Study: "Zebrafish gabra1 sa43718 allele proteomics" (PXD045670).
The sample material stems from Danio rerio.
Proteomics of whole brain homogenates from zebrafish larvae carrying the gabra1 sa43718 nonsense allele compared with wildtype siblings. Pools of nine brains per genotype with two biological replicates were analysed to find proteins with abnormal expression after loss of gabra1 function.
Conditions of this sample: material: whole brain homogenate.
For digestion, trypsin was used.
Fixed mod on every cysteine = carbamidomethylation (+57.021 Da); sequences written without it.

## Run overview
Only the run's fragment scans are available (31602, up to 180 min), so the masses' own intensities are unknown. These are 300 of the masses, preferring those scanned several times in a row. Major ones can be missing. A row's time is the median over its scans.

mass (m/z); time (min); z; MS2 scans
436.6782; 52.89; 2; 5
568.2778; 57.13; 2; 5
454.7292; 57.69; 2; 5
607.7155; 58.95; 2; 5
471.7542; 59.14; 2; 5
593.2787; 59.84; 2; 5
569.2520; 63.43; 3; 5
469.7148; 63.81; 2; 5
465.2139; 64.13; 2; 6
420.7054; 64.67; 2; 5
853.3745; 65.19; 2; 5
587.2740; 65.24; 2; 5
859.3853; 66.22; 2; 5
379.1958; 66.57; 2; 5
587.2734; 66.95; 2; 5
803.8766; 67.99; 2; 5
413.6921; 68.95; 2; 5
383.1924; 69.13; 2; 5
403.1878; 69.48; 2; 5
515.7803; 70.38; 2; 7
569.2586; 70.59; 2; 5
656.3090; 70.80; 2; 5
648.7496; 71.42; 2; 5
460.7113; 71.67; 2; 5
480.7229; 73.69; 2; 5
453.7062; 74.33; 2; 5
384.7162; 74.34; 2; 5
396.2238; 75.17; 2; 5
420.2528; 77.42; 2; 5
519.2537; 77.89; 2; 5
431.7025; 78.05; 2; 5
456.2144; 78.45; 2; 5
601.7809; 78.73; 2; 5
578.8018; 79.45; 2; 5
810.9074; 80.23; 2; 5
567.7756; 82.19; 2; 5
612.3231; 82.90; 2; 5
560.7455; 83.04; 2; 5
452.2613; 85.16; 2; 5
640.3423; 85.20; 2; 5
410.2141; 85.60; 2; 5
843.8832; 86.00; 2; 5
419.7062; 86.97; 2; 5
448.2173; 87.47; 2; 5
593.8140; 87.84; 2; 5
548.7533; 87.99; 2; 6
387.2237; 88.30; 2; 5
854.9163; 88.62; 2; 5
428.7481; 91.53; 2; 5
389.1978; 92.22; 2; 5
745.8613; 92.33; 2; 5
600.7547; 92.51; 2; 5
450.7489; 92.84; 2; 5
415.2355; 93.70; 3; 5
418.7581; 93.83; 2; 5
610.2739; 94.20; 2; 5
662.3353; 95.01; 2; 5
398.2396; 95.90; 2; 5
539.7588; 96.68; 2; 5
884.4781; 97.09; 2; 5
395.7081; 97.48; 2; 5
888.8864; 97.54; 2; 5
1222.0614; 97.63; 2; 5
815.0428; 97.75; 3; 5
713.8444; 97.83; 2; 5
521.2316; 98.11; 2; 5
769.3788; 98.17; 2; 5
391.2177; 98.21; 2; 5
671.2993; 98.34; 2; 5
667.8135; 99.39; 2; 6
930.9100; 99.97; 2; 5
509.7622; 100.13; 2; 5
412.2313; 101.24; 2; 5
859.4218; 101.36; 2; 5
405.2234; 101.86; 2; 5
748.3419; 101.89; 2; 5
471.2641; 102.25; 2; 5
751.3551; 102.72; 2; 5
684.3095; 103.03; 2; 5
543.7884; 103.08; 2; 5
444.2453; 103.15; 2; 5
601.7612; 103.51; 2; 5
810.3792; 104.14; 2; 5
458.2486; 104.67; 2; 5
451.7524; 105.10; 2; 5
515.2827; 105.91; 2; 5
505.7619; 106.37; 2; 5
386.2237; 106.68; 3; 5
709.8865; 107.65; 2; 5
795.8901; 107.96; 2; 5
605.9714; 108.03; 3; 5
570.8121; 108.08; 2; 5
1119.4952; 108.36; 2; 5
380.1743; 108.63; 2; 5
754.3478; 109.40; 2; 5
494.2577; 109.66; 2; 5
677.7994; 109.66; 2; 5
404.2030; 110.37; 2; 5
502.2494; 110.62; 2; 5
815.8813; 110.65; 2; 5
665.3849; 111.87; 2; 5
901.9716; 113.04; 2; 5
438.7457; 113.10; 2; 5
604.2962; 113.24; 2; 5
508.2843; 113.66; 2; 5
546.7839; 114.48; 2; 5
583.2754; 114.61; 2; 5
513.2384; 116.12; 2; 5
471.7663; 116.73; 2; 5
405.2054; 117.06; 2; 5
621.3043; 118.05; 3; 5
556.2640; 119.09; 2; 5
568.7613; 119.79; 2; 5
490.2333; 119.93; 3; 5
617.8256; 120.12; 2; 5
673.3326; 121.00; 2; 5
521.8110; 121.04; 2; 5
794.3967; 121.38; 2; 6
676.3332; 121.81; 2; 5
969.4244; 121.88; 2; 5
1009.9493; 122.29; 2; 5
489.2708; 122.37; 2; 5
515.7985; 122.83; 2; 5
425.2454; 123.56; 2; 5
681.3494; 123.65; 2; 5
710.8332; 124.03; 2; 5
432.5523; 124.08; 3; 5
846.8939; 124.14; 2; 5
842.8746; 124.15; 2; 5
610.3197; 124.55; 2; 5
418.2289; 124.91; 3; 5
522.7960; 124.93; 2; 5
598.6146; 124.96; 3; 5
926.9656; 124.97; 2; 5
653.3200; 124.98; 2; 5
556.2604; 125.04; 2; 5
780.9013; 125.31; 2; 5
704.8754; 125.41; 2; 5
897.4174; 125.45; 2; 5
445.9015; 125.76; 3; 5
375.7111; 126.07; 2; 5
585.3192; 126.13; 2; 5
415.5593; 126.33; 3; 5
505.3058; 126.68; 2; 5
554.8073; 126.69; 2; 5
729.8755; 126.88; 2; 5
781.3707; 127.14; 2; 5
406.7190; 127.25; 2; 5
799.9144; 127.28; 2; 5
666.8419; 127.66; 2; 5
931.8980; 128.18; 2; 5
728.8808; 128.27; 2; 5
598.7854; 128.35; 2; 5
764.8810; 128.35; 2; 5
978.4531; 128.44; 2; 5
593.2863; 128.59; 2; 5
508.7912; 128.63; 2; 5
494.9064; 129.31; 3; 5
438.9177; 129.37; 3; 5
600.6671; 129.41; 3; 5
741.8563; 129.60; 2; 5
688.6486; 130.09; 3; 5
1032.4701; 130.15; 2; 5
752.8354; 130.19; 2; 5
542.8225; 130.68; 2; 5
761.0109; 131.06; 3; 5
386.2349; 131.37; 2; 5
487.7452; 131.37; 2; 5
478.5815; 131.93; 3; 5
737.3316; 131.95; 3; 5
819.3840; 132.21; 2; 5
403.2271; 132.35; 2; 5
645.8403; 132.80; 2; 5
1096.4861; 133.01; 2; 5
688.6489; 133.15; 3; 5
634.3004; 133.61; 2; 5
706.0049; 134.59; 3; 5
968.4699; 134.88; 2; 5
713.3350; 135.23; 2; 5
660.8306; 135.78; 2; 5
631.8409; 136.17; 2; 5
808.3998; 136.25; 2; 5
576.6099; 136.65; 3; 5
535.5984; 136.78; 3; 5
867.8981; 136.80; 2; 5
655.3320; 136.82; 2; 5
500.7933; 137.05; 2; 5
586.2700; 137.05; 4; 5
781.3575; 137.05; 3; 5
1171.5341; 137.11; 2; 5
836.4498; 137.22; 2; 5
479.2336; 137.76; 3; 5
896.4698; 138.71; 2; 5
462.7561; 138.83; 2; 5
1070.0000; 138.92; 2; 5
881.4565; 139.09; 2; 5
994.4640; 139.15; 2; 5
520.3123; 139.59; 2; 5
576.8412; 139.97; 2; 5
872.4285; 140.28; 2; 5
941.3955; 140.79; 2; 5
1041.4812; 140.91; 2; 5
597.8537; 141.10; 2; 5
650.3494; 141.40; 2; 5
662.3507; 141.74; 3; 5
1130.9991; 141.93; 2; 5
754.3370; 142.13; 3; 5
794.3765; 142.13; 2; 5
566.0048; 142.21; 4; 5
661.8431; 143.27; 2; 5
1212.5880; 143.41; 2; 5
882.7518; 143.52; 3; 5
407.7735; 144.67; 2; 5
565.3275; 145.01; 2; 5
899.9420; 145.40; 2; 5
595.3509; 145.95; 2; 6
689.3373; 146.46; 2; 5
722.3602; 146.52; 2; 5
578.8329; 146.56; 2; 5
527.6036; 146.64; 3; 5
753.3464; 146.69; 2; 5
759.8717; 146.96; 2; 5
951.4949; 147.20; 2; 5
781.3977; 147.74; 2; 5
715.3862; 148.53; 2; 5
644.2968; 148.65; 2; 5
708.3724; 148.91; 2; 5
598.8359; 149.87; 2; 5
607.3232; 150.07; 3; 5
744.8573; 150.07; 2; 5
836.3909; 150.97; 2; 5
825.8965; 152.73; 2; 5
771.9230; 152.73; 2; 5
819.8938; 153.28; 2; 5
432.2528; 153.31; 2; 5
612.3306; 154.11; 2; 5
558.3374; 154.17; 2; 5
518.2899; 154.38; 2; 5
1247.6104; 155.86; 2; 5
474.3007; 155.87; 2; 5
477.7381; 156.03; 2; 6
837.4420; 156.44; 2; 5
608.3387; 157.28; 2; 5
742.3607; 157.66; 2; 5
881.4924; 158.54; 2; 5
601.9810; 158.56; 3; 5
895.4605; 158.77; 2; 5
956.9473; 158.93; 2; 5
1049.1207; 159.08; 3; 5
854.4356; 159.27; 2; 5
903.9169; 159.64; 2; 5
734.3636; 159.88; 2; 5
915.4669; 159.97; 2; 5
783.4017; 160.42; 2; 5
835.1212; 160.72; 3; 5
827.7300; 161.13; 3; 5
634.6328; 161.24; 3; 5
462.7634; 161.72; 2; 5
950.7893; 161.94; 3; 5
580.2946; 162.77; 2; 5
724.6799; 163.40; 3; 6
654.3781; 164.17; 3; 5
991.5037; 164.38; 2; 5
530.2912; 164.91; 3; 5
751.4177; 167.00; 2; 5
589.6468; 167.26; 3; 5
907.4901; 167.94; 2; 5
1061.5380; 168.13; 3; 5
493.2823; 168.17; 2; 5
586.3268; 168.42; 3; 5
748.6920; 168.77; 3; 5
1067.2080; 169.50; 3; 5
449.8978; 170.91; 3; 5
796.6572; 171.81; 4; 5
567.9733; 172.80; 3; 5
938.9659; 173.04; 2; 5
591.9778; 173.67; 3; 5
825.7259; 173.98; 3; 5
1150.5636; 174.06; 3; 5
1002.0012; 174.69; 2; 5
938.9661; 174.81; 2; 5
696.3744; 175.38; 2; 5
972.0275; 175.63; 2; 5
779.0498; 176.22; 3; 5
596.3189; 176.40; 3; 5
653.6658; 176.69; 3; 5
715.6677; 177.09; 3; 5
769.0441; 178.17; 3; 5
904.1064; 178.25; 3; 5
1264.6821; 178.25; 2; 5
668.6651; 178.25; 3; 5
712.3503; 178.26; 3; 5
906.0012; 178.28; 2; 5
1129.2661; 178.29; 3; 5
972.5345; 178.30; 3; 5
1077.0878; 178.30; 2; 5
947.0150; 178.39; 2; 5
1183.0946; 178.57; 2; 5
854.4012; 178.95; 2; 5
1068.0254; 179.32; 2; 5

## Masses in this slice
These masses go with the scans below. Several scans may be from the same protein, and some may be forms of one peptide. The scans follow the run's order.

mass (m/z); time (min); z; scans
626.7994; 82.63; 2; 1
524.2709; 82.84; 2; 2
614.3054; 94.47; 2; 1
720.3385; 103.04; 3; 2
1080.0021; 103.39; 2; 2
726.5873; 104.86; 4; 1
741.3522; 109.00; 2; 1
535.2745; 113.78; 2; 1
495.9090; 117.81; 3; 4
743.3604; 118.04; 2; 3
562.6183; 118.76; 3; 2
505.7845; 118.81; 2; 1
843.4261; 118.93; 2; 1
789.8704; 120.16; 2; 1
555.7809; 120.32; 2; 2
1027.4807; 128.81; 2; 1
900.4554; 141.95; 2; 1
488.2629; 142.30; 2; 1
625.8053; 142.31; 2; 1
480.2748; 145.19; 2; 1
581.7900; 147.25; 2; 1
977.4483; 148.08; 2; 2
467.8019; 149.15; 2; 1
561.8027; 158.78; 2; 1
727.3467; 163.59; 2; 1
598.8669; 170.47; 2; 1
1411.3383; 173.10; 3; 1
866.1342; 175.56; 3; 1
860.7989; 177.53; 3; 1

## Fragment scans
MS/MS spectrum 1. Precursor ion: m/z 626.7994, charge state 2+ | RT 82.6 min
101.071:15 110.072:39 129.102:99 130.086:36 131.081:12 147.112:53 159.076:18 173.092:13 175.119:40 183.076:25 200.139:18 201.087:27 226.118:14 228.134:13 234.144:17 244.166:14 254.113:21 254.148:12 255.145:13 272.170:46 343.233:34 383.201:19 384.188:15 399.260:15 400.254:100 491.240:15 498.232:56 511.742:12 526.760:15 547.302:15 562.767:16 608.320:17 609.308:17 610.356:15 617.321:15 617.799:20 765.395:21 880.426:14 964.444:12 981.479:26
Call: (+42.01)-ASATDNRYGQK (prob. 0.99)
Source protein: Ras-related protein Rab-3 (rab3ab, Q5RGB5)
Assigned peaks: 147.112: y1; 765.395: y6; 383.201: y6^2; 880.426: y7; 981.479: y8; 491.240: y8^2; 526.760: y9^2; 201.087: b2; 129.102: y1-H2O; 130.086: y1-NH3; 964.444: y8-NH3; 183.076: b2-H2O; 254.113: b3-H2O; 173.092: a2; 617.799: precursor-H2O^2; 101.071: immonium Q

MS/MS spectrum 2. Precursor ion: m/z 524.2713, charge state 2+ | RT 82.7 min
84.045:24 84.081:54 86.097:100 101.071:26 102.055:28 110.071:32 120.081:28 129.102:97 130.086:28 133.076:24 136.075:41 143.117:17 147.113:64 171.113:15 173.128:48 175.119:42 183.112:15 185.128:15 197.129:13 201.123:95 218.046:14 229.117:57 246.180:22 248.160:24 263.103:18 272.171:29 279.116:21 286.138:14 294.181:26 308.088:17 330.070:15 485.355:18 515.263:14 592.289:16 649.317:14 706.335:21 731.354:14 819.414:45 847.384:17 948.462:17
Call: VELNTQDTK (prob. 0.99)
Source protein: Zinc finger protein 638 isoform X1 (znf638, A0AC58G3M4)
Assigned peaks: 147.113: y1; 248.160: y2; 592.289: y5; 706.335: y6; 819.414: y7; 948.462: y8; 229.117: b2; 129.102: y1-H2O; 130.086: y1-NH3; 201.123: a2; 515.263: precursor-H2O^2; 84.045: immonium E-H2O; 84.081: immonium K-NH3; 86.097: immonium L/I; 101.071: immonium Q; 102.055: immonium E

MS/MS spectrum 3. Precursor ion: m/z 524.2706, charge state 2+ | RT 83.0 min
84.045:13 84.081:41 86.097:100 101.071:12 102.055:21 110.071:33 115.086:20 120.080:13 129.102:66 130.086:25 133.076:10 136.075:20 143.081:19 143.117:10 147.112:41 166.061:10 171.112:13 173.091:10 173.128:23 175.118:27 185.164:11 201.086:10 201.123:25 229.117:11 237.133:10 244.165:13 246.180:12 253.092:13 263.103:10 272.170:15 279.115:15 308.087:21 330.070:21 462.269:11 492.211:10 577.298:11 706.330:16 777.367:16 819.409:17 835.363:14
Same precursor as scan 2 and at about the same time. The peaks in common include scan 2's b2, y1, y6 and y7.
Call: VELNTQDTK (prob. 0.90)
Source protein: Zinc finger protein 638 isoform X1 (znf638, A0AC58G3M4)
Assigned peaks: 147.112: y1; 706.330: y6; 819.409: y7; 229.117: b2; 129.102: y1-H2O; 130.086: y1-NH3; 201.123: a2; 84.045: immonium E-H2O; 84.081: immonium K-NH3; 86.097: immonium L/I; 101.071: immonium Q; 102.055: immonium E

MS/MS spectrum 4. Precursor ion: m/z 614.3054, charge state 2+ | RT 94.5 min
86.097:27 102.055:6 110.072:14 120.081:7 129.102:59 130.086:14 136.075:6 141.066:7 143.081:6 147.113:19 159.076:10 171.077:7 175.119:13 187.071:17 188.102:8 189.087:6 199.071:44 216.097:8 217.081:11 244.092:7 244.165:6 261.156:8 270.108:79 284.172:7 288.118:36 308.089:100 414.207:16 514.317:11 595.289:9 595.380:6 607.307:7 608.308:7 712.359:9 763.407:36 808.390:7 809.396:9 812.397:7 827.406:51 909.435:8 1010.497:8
Call: DTALPAEM(+15.99)VHK (prob. 0.99)
Source protein: Reticulon (rtn4a, Q4G5W2)
Assigned peaks: 147.113: y1; 284.172: y2; 827.406: y7; 414.207: y7^2; 217.081: b2; 288.118: b3; 129.102: y1-H2O; 130.086: y1-NH3; 763.407: y7-CH4SO; 809.396: y7-H2O; 199.071: b2-H2O; 270.108: b3-H2O; 189.087: a2; 86.097: immonium L/I; 102.055: immonium E; 110.072: immonium H

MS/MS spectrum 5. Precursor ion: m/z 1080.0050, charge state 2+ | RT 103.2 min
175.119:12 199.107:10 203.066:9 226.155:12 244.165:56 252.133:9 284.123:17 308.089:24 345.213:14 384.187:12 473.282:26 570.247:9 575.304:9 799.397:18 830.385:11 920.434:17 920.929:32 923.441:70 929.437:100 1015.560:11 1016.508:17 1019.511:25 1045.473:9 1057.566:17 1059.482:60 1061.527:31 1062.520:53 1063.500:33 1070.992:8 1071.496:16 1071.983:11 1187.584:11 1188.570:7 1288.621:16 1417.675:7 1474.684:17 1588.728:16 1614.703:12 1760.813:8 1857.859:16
Call: DSVPTANGETKPEEETETPK (prob. 0.99)
Source protein: High mobility group nucleosome-binding domain-containing protein 3 (hmgn3, Q5U381)
Assigned peaks: 244.165: y2; 345.213: y3; 575.304: y5; 1059.482: y9; 1187.584: y10; 1288.621: y11; 1417.675: y12; 1474.684: y13; 1588.728: y14; 830.385: y15^2; 1760.813: y16; 1857.859: y17; 929.437: y17^2; 203.066: b2; 226.155: y2-H2O; 920.434: y17-H2O^2; 920.929: y17-NH3^2; 284.123: b3-H2O; 1070.992: precursor-H2O^2; 1071.496: precursor-NH3^2; 199.107: internal-PT; 384.187: internal-PTAN; 570.247: internal-PTANGE

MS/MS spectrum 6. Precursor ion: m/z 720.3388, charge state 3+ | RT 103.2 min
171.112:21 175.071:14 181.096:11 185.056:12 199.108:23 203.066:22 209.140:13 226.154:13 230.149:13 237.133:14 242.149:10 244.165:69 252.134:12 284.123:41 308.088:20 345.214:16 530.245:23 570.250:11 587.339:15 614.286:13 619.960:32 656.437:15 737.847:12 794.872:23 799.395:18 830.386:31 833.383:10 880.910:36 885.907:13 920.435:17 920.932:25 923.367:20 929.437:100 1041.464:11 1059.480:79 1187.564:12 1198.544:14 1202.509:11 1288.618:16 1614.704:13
The same neutral mass as scan 5, at another charge and at about the same time. Shared peaks include scan 5's b2, y2, y3, y9, y10, y11, y15^2 and y17^2.
Call: DSVPTANGETKPEEETETPK (prob. 0.99)
Source protein: High mobility group nucleosome-binding domain-containing protein 3 (hmgn3, Q5U381)
Assigned peaks: 244.165: y2; 345.214: y3; 833.383: y7; 1059.480: y9; 530.245: y9^2; 1187.564: y10; 1288.618: y11; 737.847: y13^2; 794.872: y14^2; 830.386: y15^2; 880.910: y16^2; 929.437: y17^2; 619.960: y17^3; 203.066: b2; 226.154: y2-H2O; 1041.464: y9-H2O; 920.435: y17-H2O^2; 920.932: y17-NH3^2; 185.056: b2-H2O; 284.123: b3-H2O; 175.071: a2; 171.112: internal-PT-CO; 181.096: internal-PT-H2O; 199.108: internal-PT; 230.149: internal-TK; 570.250: internal-PTANGE

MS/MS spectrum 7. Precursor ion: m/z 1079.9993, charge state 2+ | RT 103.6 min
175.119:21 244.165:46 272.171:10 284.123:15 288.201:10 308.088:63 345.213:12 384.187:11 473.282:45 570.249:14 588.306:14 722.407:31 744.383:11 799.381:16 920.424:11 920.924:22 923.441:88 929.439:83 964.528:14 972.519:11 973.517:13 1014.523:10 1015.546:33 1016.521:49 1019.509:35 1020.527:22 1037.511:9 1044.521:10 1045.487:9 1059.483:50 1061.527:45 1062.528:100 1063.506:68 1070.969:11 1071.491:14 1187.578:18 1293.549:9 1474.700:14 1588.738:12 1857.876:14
The same neutral mass as scan 6, in a different charge state and at about the same time. Recurring here: that scan's y2, y3, y9, y10 and y17^2.
Call: DSVPTANGETKPEEETETPK (prob. 0.90)
Source protein: High mobility group nucleosome-binding domain-containing protein 3 (hmgn3, Q5U381)
Assigned peaks: 244.165: y2; 345.213: y3; 1059.483: y9; 1187.578: y10; 1474.700: y13; 1588.738: y14; 1857.876: y17; 929.439: y17^2; 920.924: y17-NH3^2; 284.123: b3-H2O; 1071.491: precursor-NH3^2; 384.187: internal-PTAN; 570.249: internal-PTANGE

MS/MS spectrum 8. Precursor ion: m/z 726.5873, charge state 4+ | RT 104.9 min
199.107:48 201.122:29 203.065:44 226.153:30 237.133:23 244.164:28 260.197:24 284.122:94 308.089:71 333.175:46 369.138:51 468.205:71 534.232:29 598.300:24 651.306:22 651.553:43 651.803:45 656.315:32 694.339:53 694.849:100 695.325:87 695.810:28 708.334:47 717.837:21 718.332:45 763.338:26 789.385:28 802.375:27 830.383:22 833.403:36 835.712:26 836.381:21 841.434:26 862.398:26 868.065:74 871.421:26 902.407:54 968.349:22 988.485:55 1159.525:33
Compared with scan 6, this peptide measures about 744.33 Da heavier. Shared peaks include scan 6's b2. Shifted by that mass, divided by the ion's charge: that scan's y2 to 988.485 (y9 here), y9^2 to 902.407 (y16^2 here), y17^3 to 868.065 (y24^3 here).
Call: DSVPTANGETKPEEETETPKTEAEGKE (prob. 0.90)
Source protein: High mobility group nucleosome-binding domain-containing protein 3 (hmgn3, Q5U381)
Assigned peaks: 333.175: y3; 763.338: y7; 988.485: y9; 902.407: y16^2; 835.712: y23^3; 868.065: y24^3; 203.065: b2; 651.306: y12-H2O^2; 651.803: y12-NH3^2; 284.122: b3-H2O

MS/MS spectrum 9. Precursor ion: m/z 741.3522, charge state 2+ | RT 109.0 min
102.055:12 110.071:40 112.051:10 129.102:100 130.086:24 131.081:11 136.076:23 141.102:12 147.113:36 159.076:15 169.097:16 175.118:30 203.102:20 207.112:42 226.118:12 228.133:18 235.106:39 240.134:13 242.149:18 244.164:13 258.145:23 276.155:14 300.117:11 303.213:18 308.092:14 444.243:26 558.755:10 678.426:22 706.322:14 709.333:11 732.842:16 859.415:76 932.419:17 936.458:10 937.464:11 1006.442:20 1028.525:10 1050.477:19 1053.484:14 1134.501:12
Call: AYLQM(+15.99)PNTEAAEK (prob. 0.99)
Source protein: Zinc finger protein 638 isoform X1 (znf638, A0AC58G3M4)
Assigned peaks: 147.113: y1; 276.155: y2; 859.415: y8; 1006.442: y9; 1134.501: y10; 235.106: b2; 129.102: y1-H2O; 130.086: y1-NH3; 258.145: y2-H2O; 558.755: y10-H2O^2; 207.112: a2; 732.842: precursor-NH3^2; 102.055: immonium E; 136.076: immonium Y

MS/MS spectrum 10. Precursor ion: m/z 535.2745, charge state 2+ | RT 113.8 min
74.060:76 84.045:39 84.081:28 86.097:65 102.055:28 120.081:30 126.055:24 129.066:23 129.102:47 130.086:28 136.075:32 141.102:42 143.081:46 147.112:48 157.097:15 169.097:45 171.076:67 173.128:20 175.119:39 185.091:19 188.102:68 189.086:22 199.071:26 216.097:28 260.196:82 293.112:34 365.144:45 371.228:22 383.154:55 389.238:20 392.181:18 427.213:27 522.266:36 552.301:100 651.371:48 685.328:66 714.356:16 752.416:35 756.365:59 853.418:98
Call: ESTTVYELK (prob. 0.99)
Source protein: Elongin-B (elob, F1QF30)
Assigned peaks: 147.112: y1; 260.196: y2; 389.238: y3; 552.301: y4; 651.371: y5; 752.416: y6; 129.102: y1-H2O; 130.086: y1-NH3; 371.228: y3-H2O; 199.071: b2-H2O; 102.055: a1; 189.086: a2; 392.181: internal-VYE; 74.060: immonium T; 84.045: immonium E-H2O; 84.081: immonium K-NH3; 86.097: immonium L/I; 136.075: immonium Y
Apparently also in the isolation window: NTPAYFAER, 2+, precursor 534.76. Ions: 175.119: y1; 216.097: b2; 522.266: y4; 685.328: y5; 756.365: y6; 853.418: y7

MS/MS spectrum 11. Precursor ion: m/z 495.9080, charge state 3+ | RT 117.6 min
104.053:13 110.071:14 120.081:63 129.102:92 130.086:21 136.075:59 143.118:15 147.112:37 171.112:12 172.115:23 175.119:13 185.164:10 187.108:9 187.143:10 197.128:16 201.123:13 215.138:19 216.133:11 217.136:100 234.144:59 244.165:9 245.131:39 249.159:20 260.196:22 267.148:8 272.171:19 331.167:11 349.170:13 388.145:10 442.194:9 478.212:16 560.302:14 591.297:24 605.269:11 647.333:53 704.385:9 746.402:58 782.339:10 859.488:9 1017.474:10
Call: LYKDDM(+15.99)LLEDSK (prob. 0.99)
Source protein: Elongin-B (elob, F1QF30)
Assigned peaks: 147.112: y1; 234.144: y2; 349.170: y3; 478.212: y4; 591.297: y5; 704.385: y6; 782.339: b6; 129.102: y1-H2O; 130.086: y1-NH3; 216.133: y2-H2O; 1017.474: y9-CH4SO; 249.159: a2; 104.053: immonium M; 136.075: immonium Y

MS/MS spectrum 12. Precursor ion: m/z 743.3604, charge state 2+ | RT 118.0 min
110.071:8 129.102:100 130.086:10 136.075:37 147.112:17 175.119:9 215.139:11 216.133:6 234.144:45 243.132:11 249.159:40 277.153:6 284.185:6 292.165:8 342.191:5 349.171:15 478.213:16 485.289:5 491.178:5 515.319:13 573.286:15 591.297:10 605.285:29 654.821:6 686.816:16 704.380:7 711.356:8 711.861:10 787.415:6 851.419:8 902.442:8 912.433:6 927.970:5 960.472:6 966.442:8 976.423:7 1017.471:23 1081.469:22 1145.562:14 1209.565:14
Same neutral mass as scan 11, at another charge and at about the same time. The peaks in common include that scan's y1, y2, y3, y4, y5 and y6.
Call: LYKDDM(+15.99)LLEDSK (prob. 0.99)
Source protein: Elongin-B (elob, F1QF30)
Assigned peaks: 147.112: y1; 234.144: y2; 349.171: y3; 478.213: y4; 591.297: y5; 704.380: y6; 851.419: y7; 966.442: y8; 1081.469: y9; 1209.565: y10; 605.285: y10^2; 686.816: y11^2; 277.153: b2; 129.102: y1-H2O; 130.086: y1-NH3; 216.133: y2-H2O; 573.286: y5-H2O; 787.415: y7-CH4SO; 902.442: y8-CH4SO; 1017.471: y9-CH4SO; 1145.562: y10-CH4SO; 654.821: y11-CH4SO^2; 249.159: a2; 711.356: precursor-CH4SO^2; 215.139: internal-LE-CO; 243.132: internal-LE; 292.165: internal-YK; 491.178: internal-DDM(+15.99)L; 136.075: immonium Y; 711.861: precursor-CH4SO^2 M+1

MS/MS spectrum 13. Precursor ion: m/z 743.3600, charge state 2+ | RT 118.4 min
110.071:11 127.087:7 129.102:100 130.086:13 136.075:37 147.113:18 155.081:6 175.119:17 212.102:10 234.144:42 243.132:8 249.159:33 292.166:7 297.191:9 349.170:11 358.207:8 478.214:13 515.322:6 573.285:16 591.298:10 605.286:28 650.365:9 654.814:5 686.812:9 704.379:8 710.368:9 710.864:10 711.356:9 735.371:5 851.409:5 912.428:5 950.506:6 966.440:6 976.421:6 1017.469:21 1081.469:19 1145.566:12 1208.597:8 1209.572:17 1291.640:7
Same precursor as scan 12 and at about the same time. Shared peaks include scan 12's y5, y6, y7, y8, y9, y10, y10^2 and y11^2.
Call: LYKDDM(+15.99)LLEDSK (prob. 0.99)
Source protein: Elongin-B (elob, F1QF30)
Assigned peaks: 147.113: y1; 234.144: y2; 349.170: y3; 478.214: y4; 591.298: y5; 704.379: y6; 851.409: y7; 966.440: y8; 1081.469: y9; 1209.572: y10; 605.286: y10^2; 686.812: y11^2; 129.102: y1-H2O; 130.086: y1-NH3; 573.285: y5-H2O; 1017.469: y9-CH4SO; 1145.566: y10-CH4SO; 654.814: y11-CH4SO^2; 249.159: a2; 711.356: precursor-CH4SO^2; 243.132: internal-LE; 292.166: internal-YK; 136.075: immonium Y

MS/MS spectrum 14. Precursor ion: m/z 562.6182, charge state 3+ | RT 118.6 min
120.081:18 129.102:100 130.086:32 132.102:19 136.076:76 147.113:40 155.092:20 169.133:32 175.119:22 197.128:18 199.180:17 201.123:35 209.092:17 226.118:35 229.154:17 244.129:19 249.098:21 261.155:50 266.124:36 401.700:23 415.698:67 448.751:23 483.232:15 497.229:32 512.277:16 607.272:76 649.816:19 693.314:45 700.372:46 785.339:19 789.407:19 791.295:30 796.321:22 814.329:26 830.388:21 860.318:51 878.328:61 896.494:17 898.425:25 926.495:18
Call: HQAQIDHYYGLVNK (prob. 0.90)
Source protein: Reticulon (rtn4a, Q4G5W2)
Assigned peaks: 147.113: y1; 261.155: y2; 266.124: b2; 830.388: b7; 415.698: b7^2; 497.229: b8^2; 607.272: b10^2; 129.102: y1-H2O; 130.086: y1-NH3; 244.129: y2-NH3; 249.098: b2-NH3; 136.076: immonium Y

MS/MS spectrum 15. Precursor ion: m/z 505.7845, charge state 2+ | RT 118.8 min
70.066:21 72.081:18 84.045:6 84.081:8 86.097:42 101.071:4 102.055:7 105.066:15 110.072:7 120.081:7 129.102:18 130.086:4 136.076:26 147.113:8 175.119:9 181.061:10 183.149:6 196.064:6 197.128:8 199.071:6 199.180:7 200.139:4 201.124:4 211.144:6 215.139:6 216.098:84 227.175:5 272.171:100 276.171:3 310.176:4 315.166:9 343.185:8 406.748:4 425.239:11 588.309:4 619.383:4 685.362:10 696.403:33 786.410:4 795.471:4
Call: SQVPIVDPR (prob. 0.99)
Source protein: Cleavage stimulation factor subunit 2 isoform X1 (cstf2, A0A0R4I9I2)
Assigned peaks: 175.119: y1; 272.171: y2; 696.403: y6; 795.471: y7; 216.098: b2; 315.166: b3; 199.071: b2-NH3; 183.149: internal-PI-CO; 197.128: internal-VP; 211.144: internal-PI; 425.239: internal-PIVD; 70.066: immonium P; 72.081: immonium V; 84.045: immonium Q-NH3; 86.097: immonium L/I; 101.071: immonium Q

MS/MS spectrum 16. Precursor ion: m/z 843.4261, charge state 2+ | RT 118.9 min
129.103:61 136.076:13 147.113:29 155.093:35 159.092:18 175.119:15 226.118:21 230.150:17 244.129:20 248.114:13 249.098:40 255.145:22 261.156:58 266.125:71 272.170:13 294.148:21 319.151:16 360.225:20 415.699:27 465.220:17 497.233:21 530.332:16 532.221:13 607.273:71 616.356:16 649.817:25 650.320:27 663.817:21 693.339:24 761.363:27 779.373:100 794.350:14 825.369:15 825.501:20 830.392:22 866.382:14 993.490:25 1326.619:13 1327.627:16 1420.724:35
Same neutral mass as scan 14, at another charge and at about the same time. Recurring here: scan 14's b2, b7, b7^2, b8^2, b10^2, y1 and y2.
Call: HQAQIDHYYGLVNK (prob. 0.99)
Source protein: Reticulon (rtn4a, Q4G5W2)
Assigned peaks: 147.113: y1; 261.156: y2; 360.225: y3; 530.332: y5; 1420.724: y12; 266.125: b2; 465.220: b4; 693.339: b6; 830.392: b7; 415.699: b7^2; 497.233: b8^2; 607.273: b10^2; 1326.619: b11; 663.817: b11^2; 129.103: y1-H2O; 244.129: y2-NH3; 248.114: b2-H2O; 249.098: b2-NH3; 319.151: b3-H2O; 761.363: b13-H2O^2; 136.076: immonium Y; 1327.627: b11 M+1

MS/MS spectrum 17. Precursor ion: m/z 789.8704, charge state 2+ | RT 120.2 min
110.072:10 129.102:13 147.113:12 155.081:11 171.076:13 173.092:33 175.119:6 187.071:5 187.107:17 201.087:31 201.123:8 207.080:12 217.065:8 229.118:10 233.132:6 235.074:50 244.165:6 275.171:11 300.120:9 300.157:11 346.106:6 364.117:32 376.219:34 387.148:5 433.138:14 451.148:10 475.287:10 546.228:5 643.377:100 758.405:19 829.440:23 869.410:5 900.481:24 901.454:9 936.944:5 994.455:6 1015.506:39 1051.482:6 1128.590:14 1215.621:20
Call: M(+15.99)SESLDAADPAVTGAK (prob. 0.99)
Source protein: Ras-related protein Rab-3 (rab3ab, Q5RGB5)
Assigned peaks: 147.113: y1; 275.171: y3; 376.219: y4; 475.287: y5; 643.377: y7; 758.405: y8; 829.440: y9; 900.481: y10; 1015.506: y11; 1128.590: y12; 1215.621: y13; 235.074: b2; 364.117: b3; 451.148: b4; 129.102: y1-H2O; 201.123: y2-NH3; 171.076: b2-CH4SO; 217.065: b2-H2O; 300.120: b3-CH4SO; 346.106: b3-H2O; 387.148: b4-CH4SO; 433.138: b4-H2O; 546.228: b5-H2O; 207.080: a2; 187.071: internal-DA; 229.118: internal-LD; 300.157: internal-LDA

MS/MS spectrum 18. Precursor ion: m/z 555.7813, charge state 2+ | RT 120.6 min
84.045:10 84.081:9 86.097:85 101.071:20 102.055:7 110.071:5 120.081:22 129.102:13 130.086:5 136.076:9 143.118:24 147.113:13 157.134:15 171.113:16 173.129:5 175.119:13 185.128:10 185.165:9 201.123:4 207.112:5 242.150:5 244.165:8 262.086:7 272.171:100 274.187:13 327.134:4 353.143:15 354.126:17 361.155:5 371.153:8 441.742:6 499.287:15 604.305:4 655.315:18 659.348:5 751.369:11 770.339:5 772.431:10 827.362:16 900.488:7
Call: GLLGDGPNDPR (prob. 0.99)
Source protein: Cleavage stimulation factor subunit 2 isoform X1 (cstf2, A0A0R4I9I2)
Assigned peaks: 175.119: y1; 272.171: y2; 655.315: y6; 770.339: y7; 827.362: y8; 171.113: b2; 143.118: a2; 86.097: immonium L/I

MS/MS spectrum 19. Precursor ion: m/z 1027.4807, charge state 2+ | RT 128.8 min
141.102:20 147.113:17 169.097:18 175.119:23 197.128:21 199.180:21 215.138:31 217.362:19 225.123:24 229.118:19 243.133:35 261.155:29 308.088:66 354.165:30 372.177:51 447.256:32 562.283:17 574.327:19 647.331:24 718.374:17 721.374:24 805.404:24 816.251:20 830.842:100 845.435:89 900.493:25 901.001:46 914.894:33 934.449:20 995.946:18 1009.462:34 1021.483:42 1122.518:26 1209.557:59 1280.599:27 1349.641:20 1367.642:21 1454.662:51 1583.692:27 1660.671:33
Call: ELEVESSASTSESAAESVNK (prob. 0.90)
Source protein: Zinc finger protein 638 isoform X1 (znf638, A0AC58G3M4)
Assigned peaks: 147.113: y1; 261.155: y2; 447.256: y4; 647.331: y6; 718.374: y7; 805.404: y8; 934.449: y9; 1021.483: y10; 1122.518: y11; 1209.557: y12; 1280.599: y13; 1367.642: y14; 1454.662: y15; 1583.692: y16; 243.133: b2; 372.177: b3; 225.123: b2-H2O; 354.165: b3-H2O; 215.138: a2; 229.118: internal-EV

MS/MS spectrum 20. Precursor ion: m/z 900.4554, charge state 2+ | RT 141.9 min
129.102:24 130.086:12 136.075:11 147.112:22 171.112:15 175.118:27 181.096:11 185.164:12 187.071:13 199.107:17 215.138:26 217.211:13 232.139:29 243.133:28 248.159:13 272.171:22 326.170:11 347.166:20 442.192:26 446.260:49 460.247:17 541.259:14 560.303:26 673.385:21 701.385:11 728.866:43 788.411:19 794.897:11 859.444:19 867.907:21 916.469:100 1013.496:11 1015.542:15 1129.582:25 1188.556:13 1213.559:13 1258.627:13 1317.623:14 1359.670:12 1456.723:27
Call: ELTPTENVGADINPTTK (prob. 0.99)
Source protein: Zinc finger protein 638 isoform X1 (znf638, A0AC58G3M4)
Assigned peaks: 147.112: y1; 248.159: y2; 446.260: y4; 560.303: y5; 673.385: y6; 788.411: y7; 859.444: y8; 916.469: y9; 1015.542: y10; 1129.582: y11; 1258.627: y12; 1359.670: y13; 1456.723: y14; 728.866: y14^2; 243.133: b2; 129.102: y1-H2O; 130.086: y1-NH3; 326.170: b3-H2O; 215.138: a2; 171.112: internal-TP-CO; 181.096: internal-TP-H2O; 187.071: internal-AD; 199.107: internal-TP; 442.192: internal-PTEN; 541.259: internal-PTENV

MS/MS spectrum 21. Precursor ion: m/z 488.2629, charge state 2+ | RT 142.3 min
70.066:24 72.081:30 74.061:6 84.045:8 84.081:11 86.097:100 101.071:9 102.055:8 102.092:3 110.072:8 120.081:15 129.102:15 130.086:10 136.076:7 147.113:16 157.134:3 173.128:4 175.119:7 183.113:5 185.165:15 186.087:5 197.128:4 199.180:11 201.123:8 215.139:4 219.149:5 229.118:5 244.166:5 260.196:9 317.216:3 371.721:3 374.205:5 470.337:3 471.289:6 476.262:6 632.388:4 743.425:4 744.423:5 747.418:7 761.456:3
Call: LDPAGVFEK (prob. 0.80)
Source protein: 2,4-dienoyl-CoA reductase [(3E)-enoyl-CoA-producing], mitochondrial (decr1, A0A8M1N0E2), if the peptide is right
Assigned peaks: 147.113: y1; 747.418: y7; 374.205: y7^2; 229.118: b2; 129.102: y1-H2O; 130.086: y1-NH3; 201.123: a2; 70.066: immonium P; 72.081: immonium V; 84.045: immonium E-H2O; 84.081: immonium K-NH3; 86.097: immonium L/I; 102.055: immonium E; 120.081: immonium F

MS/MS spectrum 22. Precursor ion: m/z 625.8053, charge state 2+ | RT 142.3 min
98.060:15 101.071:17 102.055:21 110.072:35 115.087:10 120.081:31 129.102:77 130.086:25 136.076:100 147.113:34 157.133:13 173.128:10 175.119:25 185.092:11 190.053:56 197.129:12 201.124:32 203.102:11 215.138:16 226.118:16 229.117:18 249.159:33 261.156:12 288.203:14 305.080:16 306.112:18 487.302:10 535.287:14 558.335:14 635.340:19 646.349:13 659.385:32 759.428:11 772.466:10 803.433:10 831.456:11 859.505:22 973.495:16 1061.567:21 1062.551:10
Call: (+42.01)-M(+15.99)DSSLTAAQIR (prob. 0.99)
Source protein: Alanine--tRNA ligase (aars1, Q1LVL3)
Assigned peaks: 175.119: y1; 288.203: y2; 487.302: y4; 558.335: y5; 659.385: y6; 772.466: y7; 859.505: y8; 1061.567: y10; 190.053: b1; 305.080: b2; 101.071: immonium Q

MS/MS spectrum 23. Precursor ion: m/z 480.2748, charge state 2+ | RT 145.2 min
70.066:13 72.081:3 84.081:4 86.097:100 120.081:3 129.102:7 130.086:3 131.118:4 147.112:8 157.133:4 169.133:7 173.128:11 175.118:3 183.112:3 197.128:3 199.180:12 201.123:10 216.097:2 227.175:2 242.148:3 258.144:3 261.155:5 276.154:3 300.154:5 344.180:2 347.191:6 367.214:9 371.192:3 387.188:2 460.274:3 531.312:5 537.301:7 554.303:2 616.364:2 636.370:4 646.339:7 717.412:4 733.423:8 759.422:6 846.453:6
Call: LSLDALAEK (prob. 0.99)
Source protein: Alanine--tRNA ligase (aars1, Q1LVL3)
Assigned peaks: 147.112: y1; 276.154: y2; 347.191: y3; 460.274: y4; 531.312: y5; 646.339: y6; 759.422: y7; 846.453: y8; 201.123: b2; 129.102: y1-H2O; 130.086: y1-NH3; 258.144: y2-H2O; 183.112: b2-H2O; 173.128: a2; 300.154: internal-LDA; 371.192: internal-DALA; 387.188: internal-SLDA; 84.081: immonium K-NH3; 86.097: immonium L/I

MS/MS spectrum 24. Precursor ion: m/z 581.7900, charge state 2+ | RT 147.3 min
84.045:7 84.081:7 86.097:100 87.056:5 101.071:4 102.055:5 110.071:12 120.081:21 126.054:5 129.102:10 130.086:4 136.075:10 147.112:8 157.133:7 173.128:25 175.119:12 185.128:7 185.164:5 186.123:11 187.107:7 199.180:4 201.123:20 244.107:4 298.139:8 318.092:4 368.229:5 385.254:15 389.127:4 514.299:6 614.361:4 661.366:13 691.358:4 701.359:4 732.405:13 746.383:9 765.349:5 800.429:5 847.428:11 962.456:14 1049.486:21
Call: ISDDAFEPLR (prob. 0.99)
Source protein: Elongin-B (elob, F1QF30)
Assigned peaks: 175.119: y1; 385.254: y3; 514.299: y4; 661.366: y5; 732.405: y6; 847.428: y7; 962.456: y8; 1049.486: y9; 201.123: b2; 368.229: y3-NH3; 298.139: b3-H2O; 173.128: a2; 318.092: internal-SDD; 389.127: internal-SDDA; 84.045: immonium E-H2O; 86.097: immonium L/I; 102.055: immonium E; 120.081: immonium F

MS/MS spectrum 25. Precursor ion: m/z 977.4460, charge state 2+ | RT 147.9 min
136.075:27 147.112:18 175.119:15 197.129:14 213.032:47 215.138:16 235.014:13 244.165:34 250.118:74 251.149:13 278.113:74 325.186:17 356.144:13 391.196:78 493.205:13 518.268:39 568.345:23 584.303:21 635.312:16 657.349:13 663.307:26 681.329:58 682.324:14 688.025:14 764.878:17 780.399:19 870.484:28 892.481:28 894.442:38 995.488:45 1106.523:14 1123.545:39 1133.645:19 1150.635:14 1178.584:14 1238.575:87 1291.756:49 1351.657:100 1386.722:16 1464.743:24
Call: (-17.03)-QTPSTSGSETIGSGYNTQR (prob. 0.60)
Source protein: DEP domain-containing protein 7 (depdc7, Q1JQ19), if the peptide is right
Assigned peaks: 175.119: y1; 518.268: y4; 681.329: y5; 995.488: y9; 136.075: immonium Y
Apparently also in the isolation window: VAPEEHPVLLTEAPLNPK, 2+, precursor 977.54. Ions: 147.112: y1; 244.165: y2; 568.345: y5; 663.307: b6; 1291.756: y12; 1386.722: b13

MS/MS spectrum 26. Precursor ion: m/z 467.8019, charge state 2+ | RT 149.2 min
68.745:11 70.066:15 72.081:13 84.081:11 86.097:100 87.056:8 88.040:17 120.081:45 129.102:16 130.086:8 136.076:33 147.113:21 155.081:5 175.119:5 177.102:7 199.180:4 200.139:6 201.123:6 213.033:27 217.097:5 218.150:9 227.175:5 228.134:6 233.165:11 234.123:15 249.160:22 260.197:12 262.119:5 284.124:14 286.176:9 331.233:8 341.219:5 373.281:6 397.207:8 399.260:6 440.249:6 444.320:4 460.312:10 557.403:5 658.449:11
Call: IYTAILLK (prob. 0.99)
Source protein: Zinc finger protein 638 isoform X1 (znf638, A0AC58G3M4)
Assigned peaks: 147.113: y1; 260.197: y2; 373.281: y3; 557.403: y5; 658.449: y6; 129.102: y1-H2O; 130.086: y1-NH3; 249.160: a2; 199.180: internal-IL-CO; 227.175: internal-IL; 286.176: internal-TAI; 399.260: internal-TAIL; 84.081: immonium K-NH3; 86.097: immonium L/I; 136.076: immonium Y

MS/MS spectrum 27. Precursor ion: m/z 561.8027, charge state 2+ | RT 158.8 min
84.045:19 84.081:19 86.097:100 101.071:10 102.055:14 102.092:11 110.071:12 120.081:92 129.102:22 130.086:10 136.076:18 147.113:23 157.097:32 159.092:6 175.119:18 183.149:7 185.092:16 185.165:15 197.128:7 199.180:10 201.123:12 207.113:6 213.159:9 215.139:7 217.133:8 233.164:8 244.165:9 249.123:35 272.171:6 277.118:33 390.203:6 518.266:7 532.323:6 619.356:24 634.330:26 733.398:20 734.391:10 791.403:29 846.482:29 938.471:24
Call: FELVTNFPR (prob. 0.99)
Source protein: UBX domain-containing protein 7 isoform X1 (ubxn7, A0AC58GLB2)
Assigned peaks: 175.119: y1; 272.171: y2; 634.330: y5; 733.398: y6; 846.482: y7; 277.118: b2; 390.203: b3; 249.123: a2; 185.165: internal-LV-CO; 201.123: internal-VT; 213.159: internal-LV; 84.045: immonium E-H2O; 86.097: immonium L/I; 102.055: immonium E; 120.081: immonium F

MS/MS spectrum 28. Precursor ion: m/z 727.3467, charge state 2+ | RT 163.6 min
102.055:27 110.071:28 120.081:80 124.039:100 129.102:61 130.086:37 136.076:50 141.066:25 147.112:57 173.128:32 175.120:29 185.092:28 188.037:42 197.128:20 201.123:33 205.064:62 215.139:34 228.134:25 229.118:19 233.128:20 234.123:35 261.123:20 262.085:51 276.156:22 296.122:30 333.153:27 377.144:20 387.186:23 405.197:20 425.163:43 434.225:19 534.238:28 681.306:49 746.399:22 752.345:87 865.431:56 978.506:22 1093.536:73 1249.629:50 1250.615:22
Call: GM(+15.99)GVDLLAFEEEK (prob. 0.99)
Source protein: Alanine--tRNA ligase (aars1, Q1LVL3)
Assigned peaks: 147.112: y1; 276.156: y2; 405.197: y3; 534.238: y4; 681.306: y5; 752.345: y6; 865.431: y7; 978.506: y8; 1093.536: y9; 1249.629: y11; 205.064: b2; 262.085: b3; 129.102: y1-H2O; 130.086: y1-NH3; 387.186: y3-H2O; 141.066: b2-CH4SO; 201.123: internal-DL-CO; 229.118: internal-DL; 102.055: immonium E; 120.081: immonium F

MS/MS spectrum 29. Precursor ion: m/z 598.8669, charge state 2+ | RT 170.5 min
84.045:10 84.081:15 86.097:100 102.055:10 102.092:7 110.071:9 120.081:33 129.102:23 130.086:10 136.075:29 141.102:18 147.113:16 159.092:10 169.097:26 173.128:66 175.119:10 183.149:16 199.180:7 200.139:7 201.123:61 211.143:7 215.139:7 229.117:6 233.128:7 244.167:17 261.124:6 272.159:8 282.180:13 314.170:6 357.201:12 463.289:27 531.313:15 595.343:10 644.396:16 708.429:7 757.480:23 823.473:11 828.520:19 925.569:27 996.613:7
Call: SLAPALLAELAK (prob. 0.99)
Source protein: Zinc finger protein 638 isoform X1 (znf638, A0AC58G3M4)
Assigned peaks: 147.113: y1; 531.313: y5; 644.396: y6; 757.480: y7; 828.520: y8; 925.569: y9; 463.289: y9^2; 996.613: y10; 201.123: b2; 272.159: b3; 129.102: y1-H2O; 130.086: y1-NH3; 200.139: y2-H2O; 173.128: a2; 244.167: a3; 141.102: internal-AP-CO; 169.097: internal-AP; 282.180: internal-LAP; 314.170: internal-LAE; 595.343: internal-PALLAE; 84.045: immonium E-H2O; 84.081: immonium K-NH3; 86.097: immonium L/I; 102.055: immonium E

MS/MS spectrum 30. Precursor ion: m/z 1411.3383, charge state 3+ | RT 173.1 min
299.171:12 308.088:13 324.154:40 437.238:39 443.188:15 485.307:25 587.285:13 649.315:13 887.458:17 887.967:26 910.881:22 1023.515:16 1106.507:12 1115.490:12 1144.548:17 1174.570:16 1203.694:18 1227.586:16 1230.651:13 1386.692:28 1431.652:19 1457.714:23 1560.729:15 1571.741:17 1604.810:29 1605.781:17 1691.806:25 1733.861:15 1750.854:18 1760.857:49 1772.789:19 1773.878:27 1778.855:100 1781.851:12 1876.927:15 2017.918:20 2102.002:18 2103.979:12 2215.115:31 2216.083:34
Call: ISDDAFEPLRIEAFSSPPELPDVM(+15.99)KPQDSGSTANEQAVQ (prob. 0.60)
Source protein: Elongin-B (elob, F1QF30), if the peptide is right
Assigned peaks: 1431.652: y14; 2017.918: y19; 1227.586: y23^2; 1144.548: b10; 1386.692: b12; 1457.714: b13; 1604.810: b14; 1691.806: b15; 1778.855: b16; 2102.002: b19; 2215.115: b20; 299.171: y3-H2O; 1760.857: b16-H2O; 1605.781: b29-H2O^2; 324.154: internal-PPE; 437.238: internal-PPEL; 443.188: internal-ANEQ; 587.285: internal-PDVM(+15.99)K

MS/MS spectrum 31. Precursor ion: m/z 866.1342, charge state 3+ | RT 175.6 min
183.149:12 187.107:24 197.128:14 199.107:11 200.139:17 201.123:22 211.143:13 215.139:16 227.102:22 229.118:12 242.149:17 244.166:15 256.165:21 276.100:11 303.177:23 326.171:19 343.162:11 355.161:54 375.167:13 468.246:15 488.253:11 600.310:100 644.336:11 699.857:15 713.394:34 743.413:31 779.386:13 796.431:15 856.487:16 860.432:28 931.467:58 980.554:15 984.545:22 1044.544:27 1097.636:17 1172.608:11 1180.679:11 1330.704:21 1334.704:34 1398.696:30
Call: AALIM(+15.99)QVLQLTPEQIAM(+15.99)LPAEQR (prob. 0.99)
Source protein: Cleavage stimulation factor subunit 2 isoform X1 (cstf2, A0A0R4I9I2)
Assigned peaks: 303.177: y2; 600.310: y5; 713.394: y6; 860.432: y7; 931.467: y8; 1044.544: y9; 1172.608: y10; 1398.696: y12; 699.857: y12^2; 256.165: b3; 644.336: b6; 743.413: b7; 856.487: b8; 984.545: b9; 1097.636: b10; 796.431: y7-CH4SO; 980.554: y9-CH4SO; 1334.704: y12-CH4SO; 1180.679: b11-H2O; 183.149: internal-LP-CO; 197.128: internal-LT-H2O; 199.107: internal-TP; 211.143: internal-LP; 215.139: internal-LT; 227.102: internal-PE; 242.149: internal-LQ; 276.100: internal-M(+15.99)Q; 355.161: internal-PEQ; 375.167: internal-M(+15.99)QV; 468.246: internal-PEQI; 488.253: internal-IM(+15.99)QV

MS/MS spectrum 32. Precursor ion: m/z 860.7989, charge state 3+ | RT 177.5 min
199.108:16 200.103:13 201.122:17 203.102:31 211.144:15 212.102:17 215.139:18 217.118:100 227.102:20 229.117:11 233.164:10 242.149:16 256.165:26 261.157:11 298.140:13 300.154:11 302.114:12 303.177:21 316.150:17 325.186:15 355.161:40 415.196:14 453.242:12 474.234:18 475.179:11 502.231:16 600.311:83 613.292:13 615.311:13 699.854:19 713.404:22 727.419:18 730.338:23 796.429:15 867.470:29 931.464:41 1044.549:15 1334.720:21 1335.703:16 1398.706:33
Against scan 31, the neutral mass is about 16.01 Da lighter. The peaks in common include scan 31's b3, y2, y5, y8, y9, y12 and y12^2. Shifted by that mass: that scan's b7 to 727.419.
Call: AALIMQVLQLTPEQIAM(+15.99)LPAEQR (prob. 0.90)
Source protein: Cleavage stimulation factor subunit 2 isoform X1 (cstf2, A0A0R4I9I2)
Assigned peaks: 303.177: y2; 600.311: y5; 931.464: y8; 1044.549: y9; 1398.706: y12; 699.854: y12^2; 256.165: b3; 727.419: b7; 415.196: y3-NH3; 796.429: y7-CH4SO; 867.470: y8-CH4SO; 298.140: internal-PAE; 355.161: internal-PEQ

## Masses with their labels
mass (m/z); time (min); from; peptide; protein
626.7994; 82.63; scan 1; (+42.01)-ASATDNRYGQK; rab3ab
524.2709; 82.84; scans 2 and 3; VELNTQDTK; znf638
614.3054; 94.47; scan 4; DTALPAEM(+15.99)VHK; rtn4a
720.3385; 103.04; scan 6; DSVPTANGETKPEEETETPK; hmgn3
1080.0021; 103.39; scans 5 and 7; DSVPTANGETKPEEETETPK; hmgn3
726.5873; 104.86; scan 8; DSVPTANGETKPEEETETPKTEAEGKE; hmgn3
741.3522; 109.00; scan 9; AYLQM(+15.99)PNTEAAEK; znf638
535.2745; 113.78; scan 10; ESTTVYELK; elob
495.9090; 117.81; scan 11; LYKDDM(+15.99)LLEDSK; elob
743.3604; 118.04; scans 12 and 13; LYKDDM(+15.99)LLEDSK; elob
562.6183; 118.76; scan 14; HQAQIDHYYGLVNK; rtn4a
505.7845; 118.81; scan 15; SQVPIVDPR; cstf2
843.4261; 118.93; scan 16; HQAQIDHYYGLVNK; rtn4a
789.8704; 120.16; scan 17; M(+15.99)SESLDAADPAVTGAK; rab3ab
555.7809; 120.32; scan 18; GLLGDGPNDPR; cstf2
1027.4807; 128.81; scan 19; ELEVESSASTSESAAESVNK; znf638
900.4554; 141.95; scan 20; ELTPTENVGADINPTTK; znf638
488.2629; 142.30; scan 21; LDPAGVFEK (uncertain); decr1, if the peptide is right
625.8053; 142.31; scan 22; (+42.01)-M(+15.99)DSSLTAAQIR; aars1
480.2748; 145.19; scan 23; LSLDALAEK; aars1
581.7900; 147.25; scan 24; ISDDAFEPLR; elob
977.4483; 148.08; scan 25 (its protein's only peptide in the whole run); (-17.03)-QTPSTSGSETIGSGYNTQR (uncertain); depdc7, if the peptide is right (rests on one peptide)
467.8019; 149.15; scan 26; IYTAILLK; znf638
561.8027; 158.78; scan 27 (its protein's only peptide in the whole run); FELVTNFPR; ubxn7 (rests on one peptide)
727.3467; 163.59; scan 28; GM(+15.99)GVDLLAFEEEK; aars1
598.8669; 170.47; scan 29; SLAPALLAELAK; znf638
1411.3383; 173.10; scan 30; ISDDAFEPLRIEAFSSPPELPDVM(+15.99)KPQDSGSTANEQAVQ (uncertain); elob, if the peptide is right
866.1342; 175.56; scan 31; AALIM(+15.99)QVLQLTPEQIAM(+15.99)LPAEQR; cstf2
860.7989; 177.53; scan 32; AALIMQVLQLTPEQIAM(+15.99)LPAEQR; cstf2

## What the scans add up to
- Scans 1 and 17: 2 peptides of Ras-related protein Rab-3 (rab3ab, Q5RGB5). These scans cover residues 2-12 and 187-202 of its 220 residues.
- Scans 2, 3, 9, 19, 20, 26 and 29: 6 peptides of Zinc finger protein 638 isoform X1 (znf638, A0AC58G3M4). These scans cover residues 707-718, 799-806, 981-993, 1228-1236, 1269-1288 and 1471-1487 of its 2307 residues.
- Scans 4, 14 and 16: 2 peptides of Reticulon (rtn4a, Q4G5W2). These scans cover residues 210-220 and 288-301 of its 322 residues.
- Scans 5, 6, 7 and 8: 2 peptides of High mobility group nucleosome-binding domain-containing protein 3 (hmgn3, Q5U381). These scans cover residues 72-98 of its 98 residues.
- Scans 10, 11, 12, 13 and 24: 3 peptides of Elongin-B (elob, F1QF30). These scans cover residues 20-28, 44-55 and 81-90 of its 119 residues. Scan 30 may belong here too.
- Scans 15, 18, 31 and 32: 3 peptides of Cleavage stimulation factor subunit 2 isoform X1 (cstf2, A0A0R4I9I2). These scans cover residues 311-319, 336-346 and 469-491 of its 508 residues.
- Scans 22, 23 and 28: 3 peptides of Alanine--tRNA ligase (aars1, Q1LVL3). These scans cover residues 26-36, 458-470 and 797-805 of its 991 residues.